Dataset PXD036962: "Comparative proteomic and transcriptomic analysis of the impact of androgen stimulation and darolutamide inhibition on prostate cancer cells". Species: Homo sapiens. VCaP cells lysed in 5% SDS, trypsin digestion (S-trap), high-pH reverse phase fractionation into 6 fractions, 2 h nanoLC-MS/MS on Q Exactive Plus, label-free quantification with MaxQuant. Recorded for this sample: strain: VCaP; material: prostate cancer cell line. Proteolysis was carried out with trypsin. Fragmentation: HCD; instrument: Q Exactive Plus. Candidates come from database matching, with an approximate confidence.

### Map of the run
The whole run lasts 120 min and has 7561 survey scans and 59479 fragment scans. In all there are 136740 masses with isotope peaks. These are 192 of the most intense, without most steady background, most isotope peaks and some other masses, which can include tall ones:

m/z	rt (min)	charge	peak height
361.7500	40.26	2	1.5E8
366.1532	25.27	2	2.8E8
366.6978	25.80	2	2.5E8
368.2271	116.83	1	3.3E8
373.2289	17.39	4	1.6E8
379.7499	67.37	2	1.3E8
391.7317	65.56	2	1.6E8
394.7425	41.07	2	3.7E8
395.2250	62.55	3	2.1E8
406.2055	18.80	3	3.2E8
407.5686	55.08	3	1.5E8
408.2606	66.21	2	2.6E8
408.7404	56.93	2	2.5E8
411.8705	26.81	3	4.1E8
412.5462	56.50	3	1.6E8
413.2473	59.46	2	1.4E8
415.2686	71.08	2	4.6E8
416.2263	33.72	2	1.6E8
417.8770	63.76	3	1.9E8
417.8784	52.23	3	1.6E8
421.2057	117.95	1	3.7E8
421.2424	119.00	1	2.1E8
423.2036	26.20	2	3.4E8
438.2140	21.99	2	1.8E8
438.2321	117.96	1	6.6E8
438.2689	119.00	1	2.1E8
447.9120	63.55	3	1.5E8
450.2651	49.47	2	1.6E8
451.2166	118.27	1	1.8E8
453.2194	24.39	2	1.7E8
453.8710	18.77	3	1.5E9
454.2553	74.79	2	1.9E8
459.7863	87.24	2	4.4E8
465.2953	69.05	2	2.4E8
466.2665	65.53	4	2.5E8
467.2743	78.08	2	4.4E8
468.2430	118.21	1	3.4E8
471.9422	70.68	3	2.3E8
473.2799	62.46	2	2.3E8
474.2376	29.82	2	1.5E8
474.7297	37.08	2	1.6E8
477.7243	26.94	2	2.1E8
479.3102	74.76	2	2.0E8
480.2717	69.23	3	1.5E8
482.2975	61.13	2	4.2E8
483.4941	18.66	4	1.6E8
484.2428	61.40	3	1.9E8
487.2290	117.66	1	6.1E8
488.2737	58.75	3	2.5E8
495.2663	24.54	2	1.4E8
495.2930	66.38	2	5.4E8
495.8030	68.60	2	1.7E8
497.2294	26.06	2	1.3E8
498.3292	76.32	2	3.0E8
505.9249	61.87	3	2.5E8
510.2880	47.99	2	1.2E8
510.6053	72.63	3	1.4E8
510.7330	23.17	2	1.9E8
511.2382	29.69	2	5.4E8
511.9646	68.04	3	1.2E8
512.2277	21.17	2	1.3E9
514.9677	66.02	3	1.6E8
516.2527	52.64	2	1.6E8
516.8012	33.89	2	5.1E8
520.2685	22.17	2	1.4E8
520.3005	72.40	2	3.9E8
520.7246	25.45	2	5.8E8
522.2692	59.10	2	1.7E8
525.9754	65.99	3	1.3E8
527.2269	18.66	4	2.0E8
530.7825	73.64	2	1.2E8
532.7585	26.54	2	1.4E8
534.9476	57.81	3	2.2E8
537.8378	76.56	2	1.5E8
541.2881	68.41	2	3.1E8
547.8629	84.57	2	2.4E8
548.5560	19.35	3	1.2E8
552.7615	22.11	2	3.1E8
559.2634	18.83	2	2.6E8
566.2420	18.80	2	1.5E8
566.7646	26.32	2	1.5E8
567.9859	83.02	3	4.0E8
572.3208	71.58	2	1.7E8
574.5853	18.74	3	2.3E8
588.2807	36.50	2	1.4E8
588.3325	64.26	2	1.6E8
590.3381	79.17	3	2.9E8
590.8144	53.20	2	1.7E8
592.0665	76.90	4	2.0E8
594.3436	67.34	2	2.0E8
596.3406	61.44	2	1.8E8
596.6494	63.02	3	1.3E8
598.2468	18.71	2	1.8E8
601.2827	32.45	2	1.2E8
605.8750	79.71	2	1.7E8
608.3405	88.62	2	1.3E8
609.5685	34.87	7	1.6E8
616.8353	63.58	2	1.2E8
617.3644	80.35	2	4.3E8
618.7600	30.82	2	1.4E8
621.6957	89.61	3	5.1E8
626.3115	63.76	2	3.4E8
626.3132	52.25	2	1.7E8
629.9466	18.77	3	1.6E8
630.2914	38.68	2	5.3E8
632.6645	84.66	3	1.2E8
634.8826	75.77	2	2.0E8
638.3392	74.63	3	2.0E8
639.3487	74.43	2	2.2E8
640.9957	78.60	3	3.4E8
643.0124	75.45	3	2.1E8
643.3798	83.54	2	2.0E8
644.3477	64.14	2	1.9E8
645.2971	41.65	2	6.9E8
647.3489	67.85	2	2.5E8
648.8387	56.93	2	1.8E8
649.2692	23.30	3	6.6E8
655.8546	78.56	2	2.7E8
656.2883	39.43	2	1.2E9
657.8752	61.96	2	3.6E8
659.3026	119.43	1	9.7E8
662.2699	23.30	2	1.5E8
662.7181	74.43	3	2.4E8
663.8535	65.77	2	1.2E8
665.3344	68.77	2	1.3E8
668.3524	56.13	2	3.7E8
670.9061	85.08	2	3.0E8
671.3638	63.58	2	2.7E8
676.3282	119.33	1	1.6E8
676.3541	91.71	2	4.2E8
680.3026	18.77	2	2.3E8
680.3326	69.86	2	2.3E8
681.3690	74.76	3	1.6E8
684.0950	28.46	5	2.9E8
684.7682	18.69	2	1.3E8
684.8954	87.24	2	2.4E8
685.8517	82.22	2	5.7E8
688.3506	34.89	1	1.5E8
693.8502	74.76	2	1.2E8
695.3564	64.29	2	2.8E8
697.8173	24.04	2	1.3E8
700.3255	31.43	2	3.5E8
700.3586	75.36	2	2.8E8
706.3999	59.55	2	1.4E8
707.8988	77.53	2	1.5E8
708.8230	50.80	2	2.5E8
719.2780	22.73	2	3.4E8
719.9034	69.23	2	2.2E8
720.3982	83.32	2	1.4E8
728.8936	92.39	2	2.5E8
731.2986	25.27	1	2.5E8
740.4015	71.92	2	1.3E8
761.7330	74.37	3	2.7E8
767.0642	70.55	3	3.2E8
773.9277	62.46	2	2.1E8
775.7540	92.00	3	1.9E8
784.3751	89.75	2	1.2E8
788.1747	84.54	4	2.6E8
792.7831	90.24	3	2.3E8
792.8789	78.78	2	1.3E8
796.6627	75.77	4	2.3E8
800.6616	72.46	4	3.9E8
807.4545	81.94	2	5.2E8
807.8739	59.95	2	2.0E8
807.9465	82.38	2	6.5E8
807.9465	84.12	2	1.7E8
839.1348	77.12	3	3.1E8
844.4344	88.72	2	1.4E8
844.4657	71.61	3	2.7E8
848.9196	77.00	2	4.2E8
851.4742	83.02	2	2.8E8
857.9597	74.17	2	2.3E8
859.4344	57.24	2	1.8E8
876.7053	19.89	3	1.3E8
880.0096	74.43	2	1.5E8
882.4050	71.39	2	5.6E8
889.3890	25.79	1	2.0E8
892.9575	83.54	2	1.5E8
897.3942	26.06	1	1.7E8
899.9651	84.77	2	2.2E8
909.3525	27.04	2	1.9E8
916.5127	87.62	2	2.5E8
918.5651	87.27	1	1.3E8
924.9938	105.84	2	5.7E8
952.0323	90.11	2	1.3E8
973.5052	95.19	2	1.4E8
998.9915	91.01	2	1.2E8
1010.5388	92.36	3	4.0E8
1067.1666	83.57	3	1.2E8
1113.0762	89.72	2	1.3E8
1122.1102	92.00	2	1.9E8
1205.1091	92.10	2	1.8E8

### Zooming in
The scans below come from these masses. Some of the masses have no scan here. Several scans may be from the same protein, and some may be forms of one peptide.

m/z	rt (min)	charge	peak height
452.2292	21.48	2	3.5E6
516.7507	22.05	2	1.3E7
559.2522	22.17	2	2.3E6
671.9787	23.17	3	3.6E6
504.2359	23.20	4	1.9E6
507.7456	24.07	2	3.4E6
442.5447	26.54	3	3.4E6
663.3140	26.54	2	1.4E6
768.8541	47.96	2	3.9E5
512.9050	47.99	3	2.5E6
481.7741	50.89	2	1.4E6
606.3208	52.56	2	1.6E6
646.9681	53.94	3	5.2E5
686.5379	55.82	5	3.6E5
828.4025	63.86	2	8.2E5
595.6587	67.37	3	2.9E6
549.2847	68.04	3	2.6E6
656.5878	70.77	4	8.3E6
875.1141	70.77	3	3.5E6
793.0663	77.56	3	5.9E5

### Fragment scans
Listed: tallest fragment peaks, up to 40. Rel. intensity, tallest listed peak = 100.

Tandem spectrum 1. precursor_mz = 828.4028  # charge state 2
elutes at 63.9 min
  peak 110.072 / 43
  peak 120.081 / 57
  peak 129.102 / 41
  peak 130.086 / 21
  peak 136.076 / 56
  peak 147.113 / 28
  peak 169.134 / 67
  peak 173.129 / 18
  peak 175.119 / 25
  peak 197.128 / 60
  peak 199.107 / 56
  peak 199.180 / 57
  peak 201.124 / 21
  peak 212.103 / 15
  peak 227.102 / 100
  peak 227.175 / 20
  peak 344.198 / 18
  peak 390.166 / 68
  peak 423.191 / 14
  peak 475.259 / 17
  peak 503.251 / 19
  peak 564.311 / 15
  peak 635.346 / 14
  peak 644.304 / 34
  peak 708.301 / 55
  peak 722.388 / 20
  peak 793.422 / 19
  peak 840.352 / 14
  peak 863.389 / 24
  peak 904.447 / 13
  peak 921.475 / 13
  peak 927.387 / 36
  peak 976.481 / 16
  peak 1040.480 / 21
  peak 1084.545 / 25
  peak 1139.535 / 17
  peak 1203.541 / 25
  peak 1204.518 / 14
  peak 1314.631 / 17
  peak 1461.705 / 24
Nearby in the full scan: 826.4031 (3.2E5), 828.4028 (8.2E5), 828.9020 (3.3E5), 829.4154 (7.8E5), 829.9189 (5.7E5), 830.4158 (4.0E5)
Interpreted peaks: 147.113 = y1, 423.191 = y3, 840.352 = y6, 927.387 = y7, 1040.480 = y8, 1203.541 = y9, 227.175 = b2, 129.102 = y1-H2O, 130.086 = y1-NH3, 708.301 = y5-H2O, 863.389 = y7-CH4SO, 1139.535 = y9-CH4SO, 199.180 = a2, 390.166 = internal PEY, 503.251 = internal LPEY, 136.076 = imm Y
Best candidate: ILPEYLSNW[Oxidation]TM[Oxidation]EK
Estimated confidence: likely, 70%
Could also be: n/a
Protein: Apoptosis-inducing factor 1, mitochondrial (AIFM1, O95831), if the peptide is right

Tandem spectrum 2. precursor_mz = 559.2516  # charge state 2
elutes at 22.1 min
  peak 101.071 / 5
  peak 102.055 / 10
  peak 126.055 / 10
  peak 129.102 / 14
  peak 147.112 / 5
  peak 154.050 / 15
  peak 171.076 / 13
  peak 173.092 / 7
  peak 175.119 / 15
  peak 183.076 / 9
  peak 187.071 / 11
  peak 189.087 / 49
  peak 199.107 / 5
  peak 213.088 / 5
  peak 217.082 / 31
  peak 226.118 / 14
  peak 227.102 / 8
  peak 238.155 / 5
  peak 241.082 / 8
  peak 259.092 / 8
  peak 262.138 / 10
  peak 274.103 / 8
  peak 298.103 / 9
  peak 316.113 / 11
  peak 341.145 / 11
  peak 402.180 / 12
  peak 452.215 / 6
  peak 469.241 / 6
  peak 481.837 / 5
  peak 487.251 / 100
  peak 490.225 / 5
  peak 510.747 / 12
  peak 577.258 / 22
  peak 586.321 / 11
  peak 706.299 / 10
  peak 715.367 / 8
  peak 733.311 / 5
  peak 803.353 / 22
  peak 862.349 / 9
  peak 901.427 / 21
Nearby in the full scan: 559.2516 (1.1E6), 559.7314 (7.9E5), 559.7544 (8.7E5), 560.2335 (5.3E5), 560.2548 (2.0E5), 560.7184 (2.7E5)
Interpreted peaks: 147.112 = y1, 262.138 = y2, 487.251 = y4, 586.321 = y5, 715.367 = y6, 901.427 = y8, 217.082 = b2, 274.103 = b3, 129.102 = y1-H2O, 469.241 = y4-H2O, 189.087 = a2, 187.071 = internal EG, 226.118 = internal PQ, 241.082 = internal EE-H2O, 259.092 = internal EE, 298.103 = internal EGE-H2O, 316.113 = internal EGE, 341.145 = internal PQD, 101.071 = imm Q, 102.055 = imm E
Best candidate: SEGEEVPQDK
Estimated confidence: confident, 99%
Could also be: n/a
Protein: Apoptosis-inducing factor 1, mitochondrial (AIFM1, O95831)

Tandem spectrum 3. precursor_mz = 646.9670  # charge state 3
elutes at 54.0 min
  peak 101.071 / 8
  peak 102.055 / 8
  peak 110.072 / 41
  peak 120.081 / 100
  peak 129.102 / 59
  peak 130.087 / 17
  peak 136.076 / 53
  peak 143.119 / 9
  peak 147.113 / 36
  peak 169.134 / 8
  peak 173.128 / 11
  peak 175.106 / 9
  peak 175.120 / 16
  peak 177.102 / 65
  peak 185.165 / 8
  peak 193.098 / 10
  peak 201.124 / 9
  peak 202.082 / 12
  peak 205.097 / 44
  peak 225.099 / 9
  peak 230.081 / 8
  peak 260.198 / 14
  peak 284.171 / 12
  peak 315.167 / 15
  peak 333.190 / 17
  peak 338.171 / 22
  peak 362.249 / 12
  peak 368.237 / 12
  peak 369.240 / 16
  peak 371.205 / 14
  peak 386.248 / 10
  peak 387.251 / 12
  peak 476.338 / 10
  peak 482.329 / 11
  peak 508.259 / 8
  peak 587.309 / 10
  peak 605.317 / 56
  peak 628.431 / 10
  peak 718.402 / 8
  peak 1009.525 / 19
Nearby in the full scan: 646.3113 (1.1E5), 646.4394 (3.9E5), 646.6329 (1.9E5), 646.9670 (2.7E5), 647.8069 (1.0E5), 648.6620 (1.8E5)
Interpreted peaks: 147.113 = y1, 284.171 = y2, 371.205 = y3, 508.259 = y4, 605.317 = y5, 718.402 = y6, 1009.525 = y9, 205.097 = b2, 129.102 = y1-H2O, 130.087 = y1-NH3, 587.309 = y5-H2O, 177.102 = a2, 225.099 = internal HS, 102.055 = imm E, 110.072 = imm H, 120.081 = imm F, 136.076 = imm Y
Best candidate: GFVGYM[Oxidation]EESGFLPHSHK via the M+1 peak
Estimated confidence: confident, 99%
Could also be: n/a
Protein: Transmembrane 9 superfamily member 1 (TM9SF1, O15321)

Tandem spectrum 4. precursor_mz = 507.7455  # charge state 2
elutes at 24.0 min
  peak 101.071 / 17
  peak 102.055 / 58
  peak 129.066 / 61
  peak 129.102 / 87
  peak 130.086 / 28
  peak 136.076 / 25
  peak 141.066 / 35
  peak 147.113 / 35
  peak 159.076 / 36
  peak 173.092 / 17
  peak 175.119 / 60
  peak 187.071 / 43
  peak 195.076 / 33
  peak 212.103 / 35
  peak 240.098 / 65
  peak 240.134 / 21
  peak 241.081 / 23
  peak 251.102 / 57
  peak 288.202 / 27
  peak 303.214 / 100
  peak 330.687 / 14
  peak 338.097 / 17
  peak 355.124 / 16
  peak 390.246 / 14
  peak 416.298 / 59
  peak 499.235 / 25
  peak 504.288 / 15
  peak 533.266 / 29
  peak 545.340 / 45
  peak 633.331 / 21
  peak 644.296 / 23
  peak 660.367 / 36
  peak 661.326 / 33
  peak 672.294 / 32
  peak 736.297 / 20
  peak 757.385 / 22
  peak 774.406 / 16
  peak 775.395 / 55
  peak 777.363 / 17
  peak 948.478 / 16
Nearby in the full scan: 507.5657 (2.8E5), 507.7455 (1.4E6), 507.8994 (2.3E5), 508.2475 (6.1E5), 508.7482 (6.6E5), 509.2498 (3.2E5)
Interpreted peaks: 175.119 = y1, 303.214 = y2, 533.266 = y4, 661.326 = y5, 774.406 = y6, 241.081 = b2, 644.296 = y5-NH3, 757.385 = y6-NH3, 499.235 = precursor-NH3 2+, 101.071 = imm Q, 102.055 = imm E
Best candidate: [Gln->pyro-Glu]-QELQDDKR
Estimated confidence: confident, 99%
Could also be: n/a
Protein: Nucleoprotein TPR (TPR, P12270)
Probable co-eluting peptide: ADAEGESDLENSRK (3+), giving 147.113 = y1, 187.071 = b2, 390.246 = y3, 504.288 = y4, 633.331 = y5, 948.478 = y8

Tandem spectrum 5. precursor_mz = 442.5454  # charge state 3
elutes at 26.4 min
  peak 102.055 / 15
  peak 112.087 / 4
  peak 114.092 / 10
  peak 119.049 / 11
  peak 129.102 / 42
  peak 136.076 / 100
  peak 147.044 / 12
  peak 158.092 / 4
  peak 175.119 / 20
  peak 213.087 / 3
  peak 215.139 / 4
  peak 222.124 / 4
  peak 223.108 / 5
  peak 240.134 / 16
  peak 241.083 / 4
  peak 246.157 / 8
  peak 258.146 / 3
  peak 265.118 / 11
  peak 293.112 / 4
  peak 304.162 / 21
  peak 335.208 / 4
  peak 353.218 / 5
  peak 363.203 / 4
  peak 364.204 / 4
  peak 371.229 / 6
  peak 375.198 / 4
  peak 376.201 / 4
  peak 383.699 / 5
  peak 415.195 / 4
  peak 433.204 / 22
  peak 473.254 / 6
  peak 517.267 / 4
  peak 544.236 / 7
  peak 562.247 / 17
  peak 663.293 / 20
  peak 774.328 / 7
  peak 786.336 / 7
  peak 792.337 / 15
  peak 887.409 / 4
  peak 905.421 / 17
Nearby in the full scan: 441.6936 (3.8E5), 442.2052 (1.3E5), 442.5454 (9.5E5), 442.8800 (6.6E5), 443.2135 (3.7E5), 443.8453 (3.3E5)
Interpreted peaks: 175.119 = y1, 304.162 = y2, 433.204 = y3, 562.247 = y4, 663.293 = y5, 792.337 = y6, 905.421 = y7, 517.267 = y8 2+, 293.112 = b2, 158.092 = y1-NH3, 415.195 = y3-H2O, 544.236 = y4-H2O, 774.328 = y6-H2O, 887.409 = y7-H2O, 265.118 = a2, 240.134 = internal EK-H2O, 258.146 = internal EK, 353.218 = internal EKL-H2O, 371.229 = internal EKL, 102.055 = imm E, 112.087 = imm R-NH3, 136.076 = imm Y
Best candidate: YEKLETEEER
Estimated confidence: confident, 99%
Could also be: n/a
Protein: Beta-adrenergic receptor kinase 1 (GRK2, P25098)

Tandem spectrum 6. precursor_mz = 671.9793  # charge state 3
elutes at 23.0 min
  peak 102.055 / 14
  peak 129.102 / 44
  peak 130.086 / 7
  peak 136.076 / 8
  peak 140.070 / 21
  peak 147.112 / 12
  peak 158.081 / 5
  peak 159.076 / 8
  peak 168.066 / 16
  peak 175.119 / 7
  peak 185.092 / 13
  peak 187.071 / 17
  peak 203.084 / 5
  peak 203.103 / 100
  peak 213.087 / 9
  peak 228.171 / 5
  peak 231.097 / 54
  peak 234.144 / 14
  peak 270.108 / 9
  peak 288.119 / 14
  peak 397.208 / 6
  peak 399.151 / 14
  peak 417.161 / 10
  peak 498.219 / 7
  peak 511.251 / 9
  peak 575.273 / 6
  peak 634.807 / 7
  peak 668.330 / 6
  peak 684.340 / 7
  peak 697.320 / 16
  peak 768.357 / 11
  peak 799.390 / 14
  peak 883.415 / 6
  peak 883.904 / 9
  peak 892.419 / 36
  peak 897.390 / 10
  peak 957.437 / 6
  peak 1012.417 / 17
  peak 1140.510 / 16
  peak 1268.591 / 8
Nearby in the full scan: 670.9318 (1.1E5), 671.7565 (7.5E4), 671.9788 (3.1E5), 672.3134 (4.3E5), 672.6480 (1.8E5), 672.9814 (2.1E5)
Interpreted peaks: 147.112 = y1, 234.144 = y2, 397.208 = y3, 511.251 = y4, 697.320 = y6, 768.357 = y7, 897.390 = y8, 1012.417 = y9, 1140.510 = y10, 1268.591 = y11, 634.807 = y11 2+, 684.340 = y12 2+, 799.390 = y14 2+, 892.419 = y16 2+, 231.097 = b2, 288.119 = b3, 417.161 = b4, 129.102 = y1-H2O, 130.086 = y1-NH3, 883.415 = y16-H2O 2+, 883.904 = y16-NH3 2+, 213.087 = b2-H2O, 270.108 = b3-H2O, 399.151 = b4-H2O, 203.103 = a2, 159.076 = internal EG-CO, 187.071 = internal EG, 228.171 = internal VK, 102.055 = imm E, 136.076 = imm Y
Best candidate: TEGETEVKKDEAGENYSK
Estimated confidence: confident, 99%
Could also be: n/a
Protein: Spermatid perinuclear RNA-binding protein (STRBP, Q96SI9)

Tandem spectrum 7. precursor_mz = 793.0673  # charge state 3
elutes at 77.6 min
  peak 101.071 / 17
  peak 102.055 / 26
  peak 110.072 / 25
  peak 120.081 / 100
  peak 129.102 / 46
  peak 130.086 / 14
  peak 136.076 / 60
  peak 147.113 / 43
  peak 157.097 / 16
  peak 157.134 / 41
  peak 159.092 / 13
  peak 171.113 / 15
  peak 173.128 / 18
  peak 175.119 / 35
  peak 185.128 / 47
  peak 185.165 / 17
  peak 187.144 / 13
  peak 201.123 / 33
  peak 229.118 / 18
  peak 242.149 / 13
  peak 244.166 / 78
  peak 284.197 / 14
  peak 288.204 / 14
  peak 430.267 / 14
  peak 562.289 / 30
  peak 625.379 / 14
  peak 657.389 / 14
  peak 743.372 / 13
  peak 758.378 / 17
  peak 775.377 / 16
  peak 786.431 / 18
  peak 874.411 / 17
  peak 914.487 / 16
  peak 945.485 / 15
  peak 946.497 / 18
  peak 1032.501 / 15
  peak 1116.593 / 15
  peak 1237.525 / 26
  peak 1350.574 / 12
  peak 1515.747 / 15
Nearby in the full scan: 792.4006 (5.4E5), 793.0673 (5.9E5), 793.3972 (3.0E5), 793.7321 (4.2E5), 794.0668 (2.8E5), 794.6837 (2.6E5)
Interpreted peaks: 147.113 = y1, 244.166 = y2, 430.267 = y4, 657.389 = y7, 786.431 = y8, 914.487 = y9, 1032.501 = y18 2+, 201.123 = b2, 743.372 = b6, 874.411 = b7, 1237.525 = b10, 129.102 = y1-H2O, 130.086 = y1-NH3, 173.128 = a2, 157.097 = internal GV, 242.149 = internal LQ, 101.071 = imm Q, 102.055 = imm E, 110.072 = imm H, 136.076 = imm Y
Best candidate: LSLHEYMSM[Oxidation]ELLQEAGVSVPK
Estimated confidence: probable, 95%
Could also be: n/a
Protein: Succinate--CoA ligase [ADP-forming] subunit beta, mitochondrial (SUCLA2, Q9P2R7)

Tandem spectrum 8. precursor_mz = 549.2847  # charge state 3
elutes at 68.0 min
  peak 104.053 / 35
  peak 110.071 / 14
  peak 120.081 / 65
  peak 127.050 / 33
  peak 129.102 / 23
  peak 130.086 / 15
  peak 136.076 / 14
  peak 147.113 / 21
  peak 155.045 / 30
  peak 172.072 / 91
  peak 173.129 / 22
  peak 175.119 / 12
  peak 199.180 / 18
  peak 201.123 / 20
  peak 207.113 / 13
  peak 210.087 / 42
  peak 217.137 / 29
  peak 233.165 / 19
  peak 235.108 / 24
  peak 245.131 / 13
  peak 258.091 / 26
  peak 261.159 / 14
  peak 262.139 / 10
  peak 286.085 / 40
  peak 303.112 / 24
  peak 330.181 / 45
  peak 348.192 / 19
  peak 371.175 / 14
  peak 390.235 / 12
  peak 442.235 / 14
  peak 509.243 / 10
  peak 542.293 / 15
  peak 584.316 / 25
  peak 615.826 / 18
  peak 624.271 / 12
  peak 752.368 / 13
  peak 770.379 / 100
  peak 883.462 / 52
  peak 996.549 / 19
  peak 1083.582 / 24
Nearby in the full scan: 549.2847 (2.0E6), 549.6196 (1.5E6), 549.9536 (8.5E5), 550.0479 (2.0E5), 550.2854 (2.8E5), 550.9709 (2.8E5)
Interpreted peaks: 147.113 = y1, 262.139 = y2, 390.235 = y3, 584.316 = y5, 770.379 = y7, 883.462 = y8, 442.235 = y8 2+, 996.549 = y9, 1083.582 = y10, 542.293 = y10 2+, 615.826 = y11 2+, 172.072 = b2, 303.112 = b3, 129.102 = y1-H2O, 130.086 = y1-NH3, 752.368 = y7-H2O, 155.045 = b2-NH3, 286.085 = b3-NH3, 173.129 = internal SL-CO, 201.123 = internal SL, 207.113 = internal FS-CO, 217.137 = internal ML-CO, 233.165 = internal LF-CO, 235.108 = internal FS, 245.131 = internal ML, 261.159 = internal LF, 330.181 = internal LFS-H2O, 348.192 = internal LFS, 104.053 = imm M, 110.071 = imm H, 120.081 = imm F
Best candidate: GNMLFSLIGEGHKDK
Estimated confidence: confident, 99%
Could also be: n/a
Protein: NHL repeat-containing protein 2 (NHLRC2, Q8NBF2)

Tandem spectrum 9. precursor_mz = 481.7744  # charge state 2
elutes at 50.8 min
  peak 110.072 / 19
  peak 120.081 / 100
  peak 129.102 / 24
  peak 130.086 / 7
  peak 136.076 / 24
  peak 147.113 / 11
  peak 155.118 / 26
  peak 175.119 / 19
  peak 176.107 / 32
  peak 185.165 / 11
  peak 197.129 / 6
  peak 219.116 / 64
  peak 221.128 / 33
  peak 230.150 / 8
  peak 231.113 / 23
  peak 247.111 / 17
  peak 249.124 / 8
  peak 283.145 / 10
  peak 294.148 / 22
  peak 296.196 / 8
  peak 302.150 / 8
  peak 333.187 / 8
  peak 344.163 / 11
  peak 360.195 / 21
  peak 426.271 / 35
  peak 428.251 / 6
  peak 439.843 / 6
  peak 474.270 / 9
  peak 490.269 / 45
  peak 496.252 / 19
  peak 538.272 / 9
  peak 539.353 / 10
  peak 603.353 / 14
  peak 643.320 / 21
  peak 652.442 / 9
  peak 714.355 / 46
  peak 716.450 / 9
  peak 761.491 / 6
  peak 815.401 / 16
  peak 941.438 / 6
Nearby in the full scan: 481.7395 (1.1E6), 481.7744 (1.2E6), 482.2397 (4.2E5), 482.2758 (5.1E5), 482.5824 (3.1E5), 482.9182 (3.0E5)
Interpreted peaks: 147.113 = y1, 294.148 = y2, 490.269 = y4, 603.353 = y5, 247.111 = b2, 360.195 = b3, 129.102 = y1-H2O, 130.086 = y1-NH3, 230.150 = y2-CH4SO, 426.271 = y4-CH4SO, 539.353 = y5-CH4SO, 652.442 = y6-CH4SO, 296.196 = b3-CH4SO, 219.116 = a2, 344.163 = internal PVM[Oxidation]
Best candidate: M[Oxidation]VLLPVM[Oxidation]K
Estimated confidence: confident, 99%
Could also be: n/a
Protein: Spermatid perinuclear RNA-binding protein (STRBP, Q96SI9)
Probable co-eluting peptide: FTAFYASR (2+), giving 175.119 = y1, 249.124 = b2, 333.187 = y3, 496.252 = y4, 643.320 = y5, 714.355 = y6, 815.401 = y7

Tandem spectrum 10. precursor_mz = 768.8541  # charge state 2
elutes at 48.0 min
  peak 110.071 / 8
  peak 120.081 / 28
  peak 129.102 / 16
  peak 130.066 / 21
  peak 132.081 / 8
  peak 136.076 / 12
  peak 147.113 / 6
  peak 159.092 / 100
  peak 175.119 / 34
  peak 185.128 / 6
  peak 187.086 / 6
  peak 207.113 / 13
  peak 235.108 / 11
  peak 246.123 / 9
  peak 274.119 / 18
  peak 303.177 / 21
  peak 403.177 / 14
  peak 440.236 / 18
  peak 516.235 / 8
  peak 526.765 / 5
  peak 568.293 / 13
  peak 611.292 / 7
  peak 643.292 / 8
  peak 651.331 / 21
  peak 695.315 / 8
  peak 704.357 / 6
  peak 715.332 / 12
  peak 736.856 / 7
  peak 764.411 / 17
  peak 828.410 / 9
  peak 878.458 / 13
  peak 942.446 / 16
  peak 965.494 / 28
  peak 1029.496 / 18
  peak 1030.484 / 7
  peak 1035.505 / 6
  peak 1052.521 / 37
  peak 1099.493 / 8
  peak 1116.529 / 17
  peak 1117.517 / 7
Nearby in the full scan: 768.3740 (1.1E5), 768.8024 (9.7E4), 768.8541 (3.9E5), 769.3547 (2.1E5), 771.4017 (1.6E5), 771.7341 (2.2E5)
Interpreted peaks: 175.119 = y1, 303.177 = y2, 440.236 = y3, 568.293 = y4, 715.332 = y5, 828.410 = y6, 942.446 = y7, 1029.496 = y8, 1116.529 = y9, 695.315 = y11 2+, 235.108 = b2, 651.331 = y5-CH4SO, 764.411 = y6-CH4SO, 878.458 = y7-CH4SO, 965.494 = y8-CH4SO, 1052.521 = y9-CH4SO, 1099.493 = y9-NH3, 643.292 = y10-NH3 2+, 403.177 = b3-H2O, 207.113 = a2, 736.856 = precursor-CH4SO 2+, 246.123 = internal SW-CO, 274.119 = internal SW, 110.071 = imm H, 120.081 = imm F, 159.092 = imm W
Best candidate: FSWSSNLM[Oxidation]QHQR
Estimated confidence: confident, 99%
Could also be: n/a
Protein: Zinc finger protein 787 (ZNF787, Q6DD87)

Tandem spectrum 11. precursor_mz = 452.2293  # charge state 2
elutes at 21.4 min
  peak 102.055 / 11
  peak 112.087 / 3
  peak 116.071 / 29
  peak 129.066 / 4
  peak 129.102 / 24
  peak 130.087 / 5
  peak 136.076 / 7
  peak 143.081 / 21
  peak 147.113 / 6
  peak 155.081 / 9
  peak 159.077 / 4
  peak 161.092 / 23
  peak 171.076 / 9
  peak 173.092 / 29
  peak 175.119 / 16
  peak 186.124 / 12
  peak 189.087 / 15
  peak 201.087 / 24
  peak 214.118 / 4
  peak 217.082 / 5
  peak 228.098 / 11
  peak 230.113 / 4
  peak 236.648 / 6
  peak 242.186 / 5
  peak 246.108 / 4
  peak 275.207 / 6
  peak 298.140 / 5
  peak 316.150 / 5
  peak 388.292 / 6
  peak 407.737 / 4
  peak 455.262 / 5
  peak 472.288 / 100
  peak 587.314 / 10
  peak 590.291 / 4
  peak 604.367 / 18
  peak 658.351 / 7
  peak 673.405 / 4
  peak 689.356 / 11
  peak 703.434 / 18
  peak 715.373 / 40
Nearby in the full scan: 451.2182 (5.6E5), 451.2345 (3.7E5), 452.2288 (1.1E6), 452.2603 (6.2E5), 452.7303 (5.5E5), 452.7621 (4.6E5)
Interpreted peaks: 175.119 = y1, 472.288 = y4, 236.648 = y4 2+, 587.314 = y5, 715.373 = y6, 189.087 = b2, 455.262 = y4-NH3, 171.076 = b2-H2O, 161.092 = a2, 230.113 = internal TQ, 298.140 = internal DSL-H2O, 316.150 = internal DSL, 112.087 = imm R-NH3
Best candidate: STQDSLPR
Estimated confidence: likely, 80%
Could also be: STGTSHSVK (unlikely, 5%)
Protein: Putative uncharacterized protein FLJ32790 (Q96M66), if the peptide is right

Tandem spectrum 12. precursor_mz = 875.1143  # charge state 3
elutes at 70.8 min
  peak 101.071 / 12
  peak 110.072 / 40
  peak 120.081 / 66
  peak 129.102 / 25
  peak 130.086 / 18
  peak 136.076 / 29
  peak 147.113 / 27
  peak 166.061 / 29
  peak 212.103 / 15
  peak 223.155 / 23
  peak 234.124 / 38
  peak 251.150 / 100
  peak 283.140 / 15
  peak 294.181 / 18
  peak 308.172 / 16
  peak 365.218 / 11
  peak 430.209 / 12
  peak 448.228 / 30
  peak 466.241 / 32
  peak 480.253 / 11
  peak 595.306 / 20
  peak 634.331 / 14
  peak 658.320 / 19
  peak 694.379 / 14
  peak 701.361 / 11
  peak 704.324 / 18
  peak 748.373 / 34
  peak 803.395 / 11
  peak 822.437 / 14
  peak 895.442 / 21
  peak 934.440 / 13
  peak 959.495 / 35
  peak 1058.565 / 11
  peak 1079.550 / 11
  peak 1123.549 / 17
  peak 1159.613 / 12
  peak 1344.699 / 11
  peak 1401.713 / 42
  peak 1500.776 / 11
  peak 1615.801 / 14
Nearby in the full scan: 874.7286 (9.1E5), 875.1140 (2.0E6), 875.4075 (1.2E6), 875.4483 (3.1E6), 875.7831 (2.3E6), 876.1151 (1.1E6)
Interpreted peaks: 147.113 = y1, 294.181 = y2, 365.218 = y3, 595.306 = y5, 694.379 = y6, 822.437 = y7, 959.495 = y8, 480.253 = y8 2+, 1058.565 = y9, 1159.613 = y10, 1344.699 = y13, 1401.713 = y14, 701.361 = y14 2+, 1500.776 = y15, 1615.801 = y16, 1079.550 = y21 2+, 251.150 = b2, 308.172 = b3, 466.241 = b5, 634.331 = b7, 748.373 = b8, 895.442 = b9, 448.228 = b9 2+, 1123.549 = b11, 129.102 = y1-H2O, 130.086 = y1-NH3, 223.155 = a2, 283.140 = internal PAN, 430.209 = internal PANF, 658.320 = internal PANFLD, 101.071 = imm Q, 110.072 = imm H, 120.081 = imm F
Best candidate: LHGGTPANFLDVGGGATVHQVTEAFK
Estimated confidence: confident, 99%
Could also be: n/a
Protein: Succinate--CoA ligase [ADP-forming] subunit beta, mitochondrial (SUCLA2, Q9P2R7)

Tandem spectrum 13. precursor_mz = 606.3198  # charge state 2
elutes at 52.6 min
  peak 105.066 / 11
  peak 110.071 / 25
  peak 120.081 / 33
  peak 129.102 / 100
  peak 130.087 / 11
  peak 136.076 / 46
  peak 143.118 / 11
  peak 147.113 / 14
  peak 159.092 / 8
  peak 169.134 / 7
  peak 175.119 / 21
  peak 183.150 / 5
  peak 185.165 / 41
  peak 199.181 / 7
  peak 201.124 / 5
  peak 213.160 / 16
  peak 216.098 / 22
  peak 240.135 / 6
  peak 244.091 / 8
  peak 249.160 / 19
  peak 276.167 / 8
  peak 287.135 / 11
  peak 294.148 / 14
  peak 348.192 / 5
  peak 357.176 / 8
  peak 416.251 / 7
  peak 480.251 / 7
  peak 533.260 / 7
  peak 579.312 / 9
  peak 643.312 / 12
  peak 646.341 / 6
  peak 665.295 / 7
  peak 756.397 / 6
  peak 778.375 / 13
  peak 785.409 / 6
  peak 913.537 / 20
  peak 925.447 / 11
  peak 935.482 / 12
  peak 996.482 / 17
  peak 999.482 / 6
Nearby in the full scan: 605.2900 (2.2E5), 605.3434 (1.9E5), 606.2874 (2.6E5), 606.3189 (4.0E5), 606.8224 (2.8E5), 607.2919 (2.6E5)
Interpreted peaks: 147.113 = y1, 294.148 = y2, 480.251 = y4, 643.312 = y5, 756.397 = y6, 999.482 = y8, 213.160 = b2, 129.102 = y1-H2O, 130.087 = y1-NH3, 416.251 = y4-CH4SO, 579.312 = y5-CH4SO, 935.482 = y8-CH4SO, 185.165 = a2, 357.176 = internal LNE, 136.076 = imm Y
Best candidate: VLNELYSVM[Oxidation]K
Estimated confidence: confident, 99%
Could also be: n/a
Protein: SLIT-ROBO Rho GTPase-activating protein 2 (SRGAP2, O75044) (or a close relative)

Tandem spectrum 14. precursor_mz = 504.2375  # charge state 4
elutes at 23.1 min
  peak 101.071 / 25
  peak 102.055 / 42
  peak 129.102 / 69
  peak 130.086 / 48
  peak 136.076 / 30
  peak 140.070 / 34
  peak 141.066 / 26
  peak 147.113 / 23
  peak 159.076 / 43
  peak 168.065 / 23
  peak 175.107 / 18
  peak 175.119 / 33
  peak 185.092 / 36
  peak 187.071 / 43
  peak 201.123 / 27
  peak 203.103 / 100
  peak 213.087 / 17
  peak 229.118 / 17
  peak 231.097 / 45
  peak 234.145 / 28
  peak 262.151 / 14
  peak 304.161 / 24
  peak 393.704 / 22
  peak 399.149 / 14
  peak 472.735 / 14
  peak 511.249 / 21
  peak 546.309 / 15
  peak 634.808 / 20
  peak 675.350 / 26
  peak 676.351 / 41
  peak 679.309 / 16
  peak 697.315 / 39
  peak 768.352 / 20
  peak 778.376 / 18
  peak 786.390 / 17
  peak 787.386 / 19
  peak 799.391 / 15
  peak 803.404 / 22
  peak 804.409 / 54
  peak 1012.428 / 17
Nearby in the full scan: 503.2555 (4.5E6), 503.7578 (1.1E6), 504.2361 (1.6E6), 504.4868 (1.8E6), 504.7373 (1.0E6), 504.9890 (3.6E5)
Same neutral mass as scan 6, in a different charge state and at about the same time. Recurring here: that scan's y1, y2, y4, y6, y7, y9, y11 2+ and y14 2+.
Interpreted peaks: 147.113 = y1, 234.145 = y2, 511.249 = y4, 697.315 = y6, 768.352 = y7, 1012.428 = y9, 634.808 = y11 2+, 799.391 = y14 2+, 231.097 = b2, 129.102 = y1-H2O, 130.086 = y1-NH3, 679.309 = y6-H2O, 213.087 = b2-H2O, 399.149 = b4-H2O, 203.103 = a2, 159.076 = internal EG-CO, 187.071 = internal EG, 201.123 = internal EV-CO, 229.118 = internal EV, 102.055 = imm E, 136.076 = imm Y
Best candidate: TEGETEVKKDEAGENYSK
Estimated confidence: confident, 99%
Could also be: n/a
Protein: Spermatid perinuclear RNA-binding protein (STRBP, Q96SI9)

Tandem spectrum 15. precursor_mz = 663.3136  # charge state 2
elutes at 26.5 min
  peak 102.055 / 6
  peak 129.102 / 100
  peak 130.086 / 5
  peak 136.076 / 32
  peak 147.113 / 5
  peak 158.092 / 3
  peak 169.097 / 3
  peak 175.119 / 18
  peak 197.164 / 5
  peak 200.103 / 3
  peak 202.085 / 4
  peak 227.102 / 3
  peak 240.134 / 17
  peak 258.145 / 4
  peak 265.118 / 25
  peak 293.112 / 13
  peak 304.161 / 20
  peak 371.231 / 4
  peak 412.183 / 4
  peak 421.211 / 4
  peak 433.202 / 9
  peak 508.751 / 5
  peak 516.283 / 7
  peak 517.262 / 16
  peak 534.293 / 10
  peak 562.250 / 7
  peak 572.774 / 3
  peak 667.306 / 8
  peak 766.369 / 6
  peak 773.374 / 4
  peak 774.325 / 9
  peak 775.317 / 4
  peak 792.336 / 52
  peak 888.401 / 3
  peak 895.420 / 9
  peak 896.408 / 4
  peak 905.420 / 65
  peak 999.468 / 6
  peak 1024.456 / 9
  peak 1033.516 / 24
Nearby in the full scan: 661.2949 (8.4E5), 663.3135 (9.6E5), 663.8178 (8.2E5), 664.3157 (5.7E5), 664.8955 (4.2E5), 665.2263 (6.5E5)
Same neutral mass as scan 5, in a different charge state and at about the same time. Shared peaks include that scan's b2, y1, y2, y3, y4, y6, y7 and y8 2+.
Interpreted peaks: 175.119 = y1, 304.161 = y2, 433.202 = y3, 562.250 = y4, 792.336 = y6, 905.420 = y7, 1033.516 = y8, 517.262 = y8 2+, 293.112 = b2, 421.211 = b3, 534.293 = b4, 158.092 = y1-NH3, 774.325 = y6-H2O, 775.317 = y6-NH3, 888.401 = y7-NH3, 508.751 = y8-NH3 2+, 572.774 = y9-H2O 2+, 516.283 = b4-H2O, 265.118 = a2, 240.134 = internal EK-H2O, 258.145 = internal EK, 371.231 = internal EKL, 102.055 = imm E, 136.076 = imm Y
Best candidate: YEKLETEEER
Estimated confidence: confident, 99%
Could also be: n/a
Protein: Beta-adrenergic receptor kinase 1 (GRK2, P25098)

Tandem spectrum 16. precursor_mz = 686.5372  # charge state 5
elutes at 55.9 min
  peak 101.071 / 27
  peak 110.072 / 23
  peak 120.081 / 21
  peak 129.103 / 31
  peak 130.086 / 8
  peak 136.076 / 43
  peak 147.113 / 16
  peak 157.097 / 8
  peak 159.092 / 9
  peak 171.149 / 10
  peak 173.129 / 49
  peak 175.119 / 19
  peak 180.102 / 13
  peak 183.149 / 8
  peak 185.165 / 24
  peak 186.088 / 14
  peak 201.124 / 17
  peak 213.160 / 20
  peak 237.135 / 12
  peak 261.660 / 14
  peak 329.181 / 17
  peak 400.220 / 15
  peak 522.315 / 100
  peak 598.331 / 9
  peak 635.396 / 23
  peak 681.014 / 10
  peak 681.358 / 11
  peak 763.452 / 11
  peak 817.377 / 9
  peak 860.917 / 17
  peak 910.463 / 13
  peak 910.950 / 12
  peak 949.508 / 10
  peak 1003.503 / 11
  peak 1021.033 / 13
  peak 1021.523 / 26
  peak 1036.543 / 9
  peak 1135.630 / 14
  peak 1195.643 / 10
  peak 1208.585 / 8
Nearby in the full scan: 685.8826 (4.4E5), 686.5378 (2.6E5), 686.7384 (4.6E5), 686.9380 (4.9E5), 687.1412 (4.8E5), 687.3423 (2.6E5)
Interpreted peaks: 175.119 = y1, 522.315 = y4, 261.660 = y4 2+, 635.396 = y5, 763.452 = y6, 1195.643 = y10, 598.331 = y10 2+, 1021.033 = y18 2+, 681.014 = y18 3+, 201.124 = b2, 329.181 = b3, 400.220 = b4, 173.129 = a2, 101.071 = imm Q, 110.072 = imm H, 120.081 = imm F
Best candidate: SLQALTEM[Oxidation]DGPSAAPSQTHHSAPFSTQIPLHR
Estimated confidence: probable, 90%
Could also be: n/a
Protein: Isoform 4 of CCR4-NOT transcription complex subunit 4 (CNOT4, O95628-4) (or a close relative)

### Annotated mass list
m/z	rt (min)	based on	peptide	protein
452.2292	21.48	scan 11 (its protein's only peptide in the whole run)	STQDSLPR (uncertain)	Putative uncharacterized protein FLJ32790 (Q96M66), if the peptide is right (rests on one peptide)
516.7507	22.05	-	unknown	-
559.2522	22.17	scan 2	SEGEEVPQDK	AIFM1
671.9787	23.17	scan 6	TEGETEVKKDEAGENYSK	STRBP
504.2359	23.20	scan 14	TEGETEVKKDEAGENYSK	STRBP
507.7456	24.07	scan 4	[Gln->pyro-Glu]-QELQDDKR	TPR
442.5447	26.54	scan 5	YEKLETEEER	GRK2
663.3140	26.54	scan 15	YEKLETEEER	GRK2
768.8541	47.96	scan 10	FSWSSNLM[Oxidation]QHQR	ZNF787
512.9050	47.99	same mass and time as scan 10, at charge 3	FSWSSNLM[Oxidation]QHQR	ZNF787
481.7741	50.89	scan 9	M[Oxidation]VLLPVM[Oxidation]K	STRBP
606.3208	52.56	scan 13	VLNELYSVM[Oxidation]K	SRGAP2 (or a close relative)
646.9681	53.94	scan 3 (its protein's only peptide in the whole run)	GFVGYM[Oxidation]EESGFLPHSHK via the M+1 peak	TM9SF1 (rests on one peptide)
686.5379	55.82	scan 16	SLQALTEM[Oxidation]DGPSAAPSQTHHSAPFSTQIPLHR	CNOT4 (or a close relative)
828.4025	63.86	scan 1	ILPEYLSNW[Oxidation]TM[Oxidation]EK (uncertain)	AIFM1, if the peptide is right
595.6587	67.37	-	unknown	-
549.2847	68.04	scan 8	GNMLFSLIGEGHKDK	NHLRC2
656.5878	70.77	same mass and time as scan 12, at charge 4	LHGGTPANFLDVGGGATVHQVTEAFK	SUCLA2
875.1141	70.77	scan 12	LHGGTPANFLDVGGGATVHQVTEAFK	SUCLA2
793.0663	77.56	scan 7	LSLHEYMSM[Oxidation]ELLQEAGVSVPK	SUCLA2

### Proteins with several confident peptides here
- Scans 6, 9 and 14: 2 peptides of Spermatid perinuclear RNA-binding protein (STRBP, Q96SI9). These scans cover residues 58-75 and 653-660 of its 672 residues.
- Scans 7 and 12: 2 peptides of Succinate--CoA ligase [ADP-forming] subunit beta, mitochondrial (SUCLA2, Q9P2R7). These scans cover residues 53-73 and 337-362 of its 463 residues.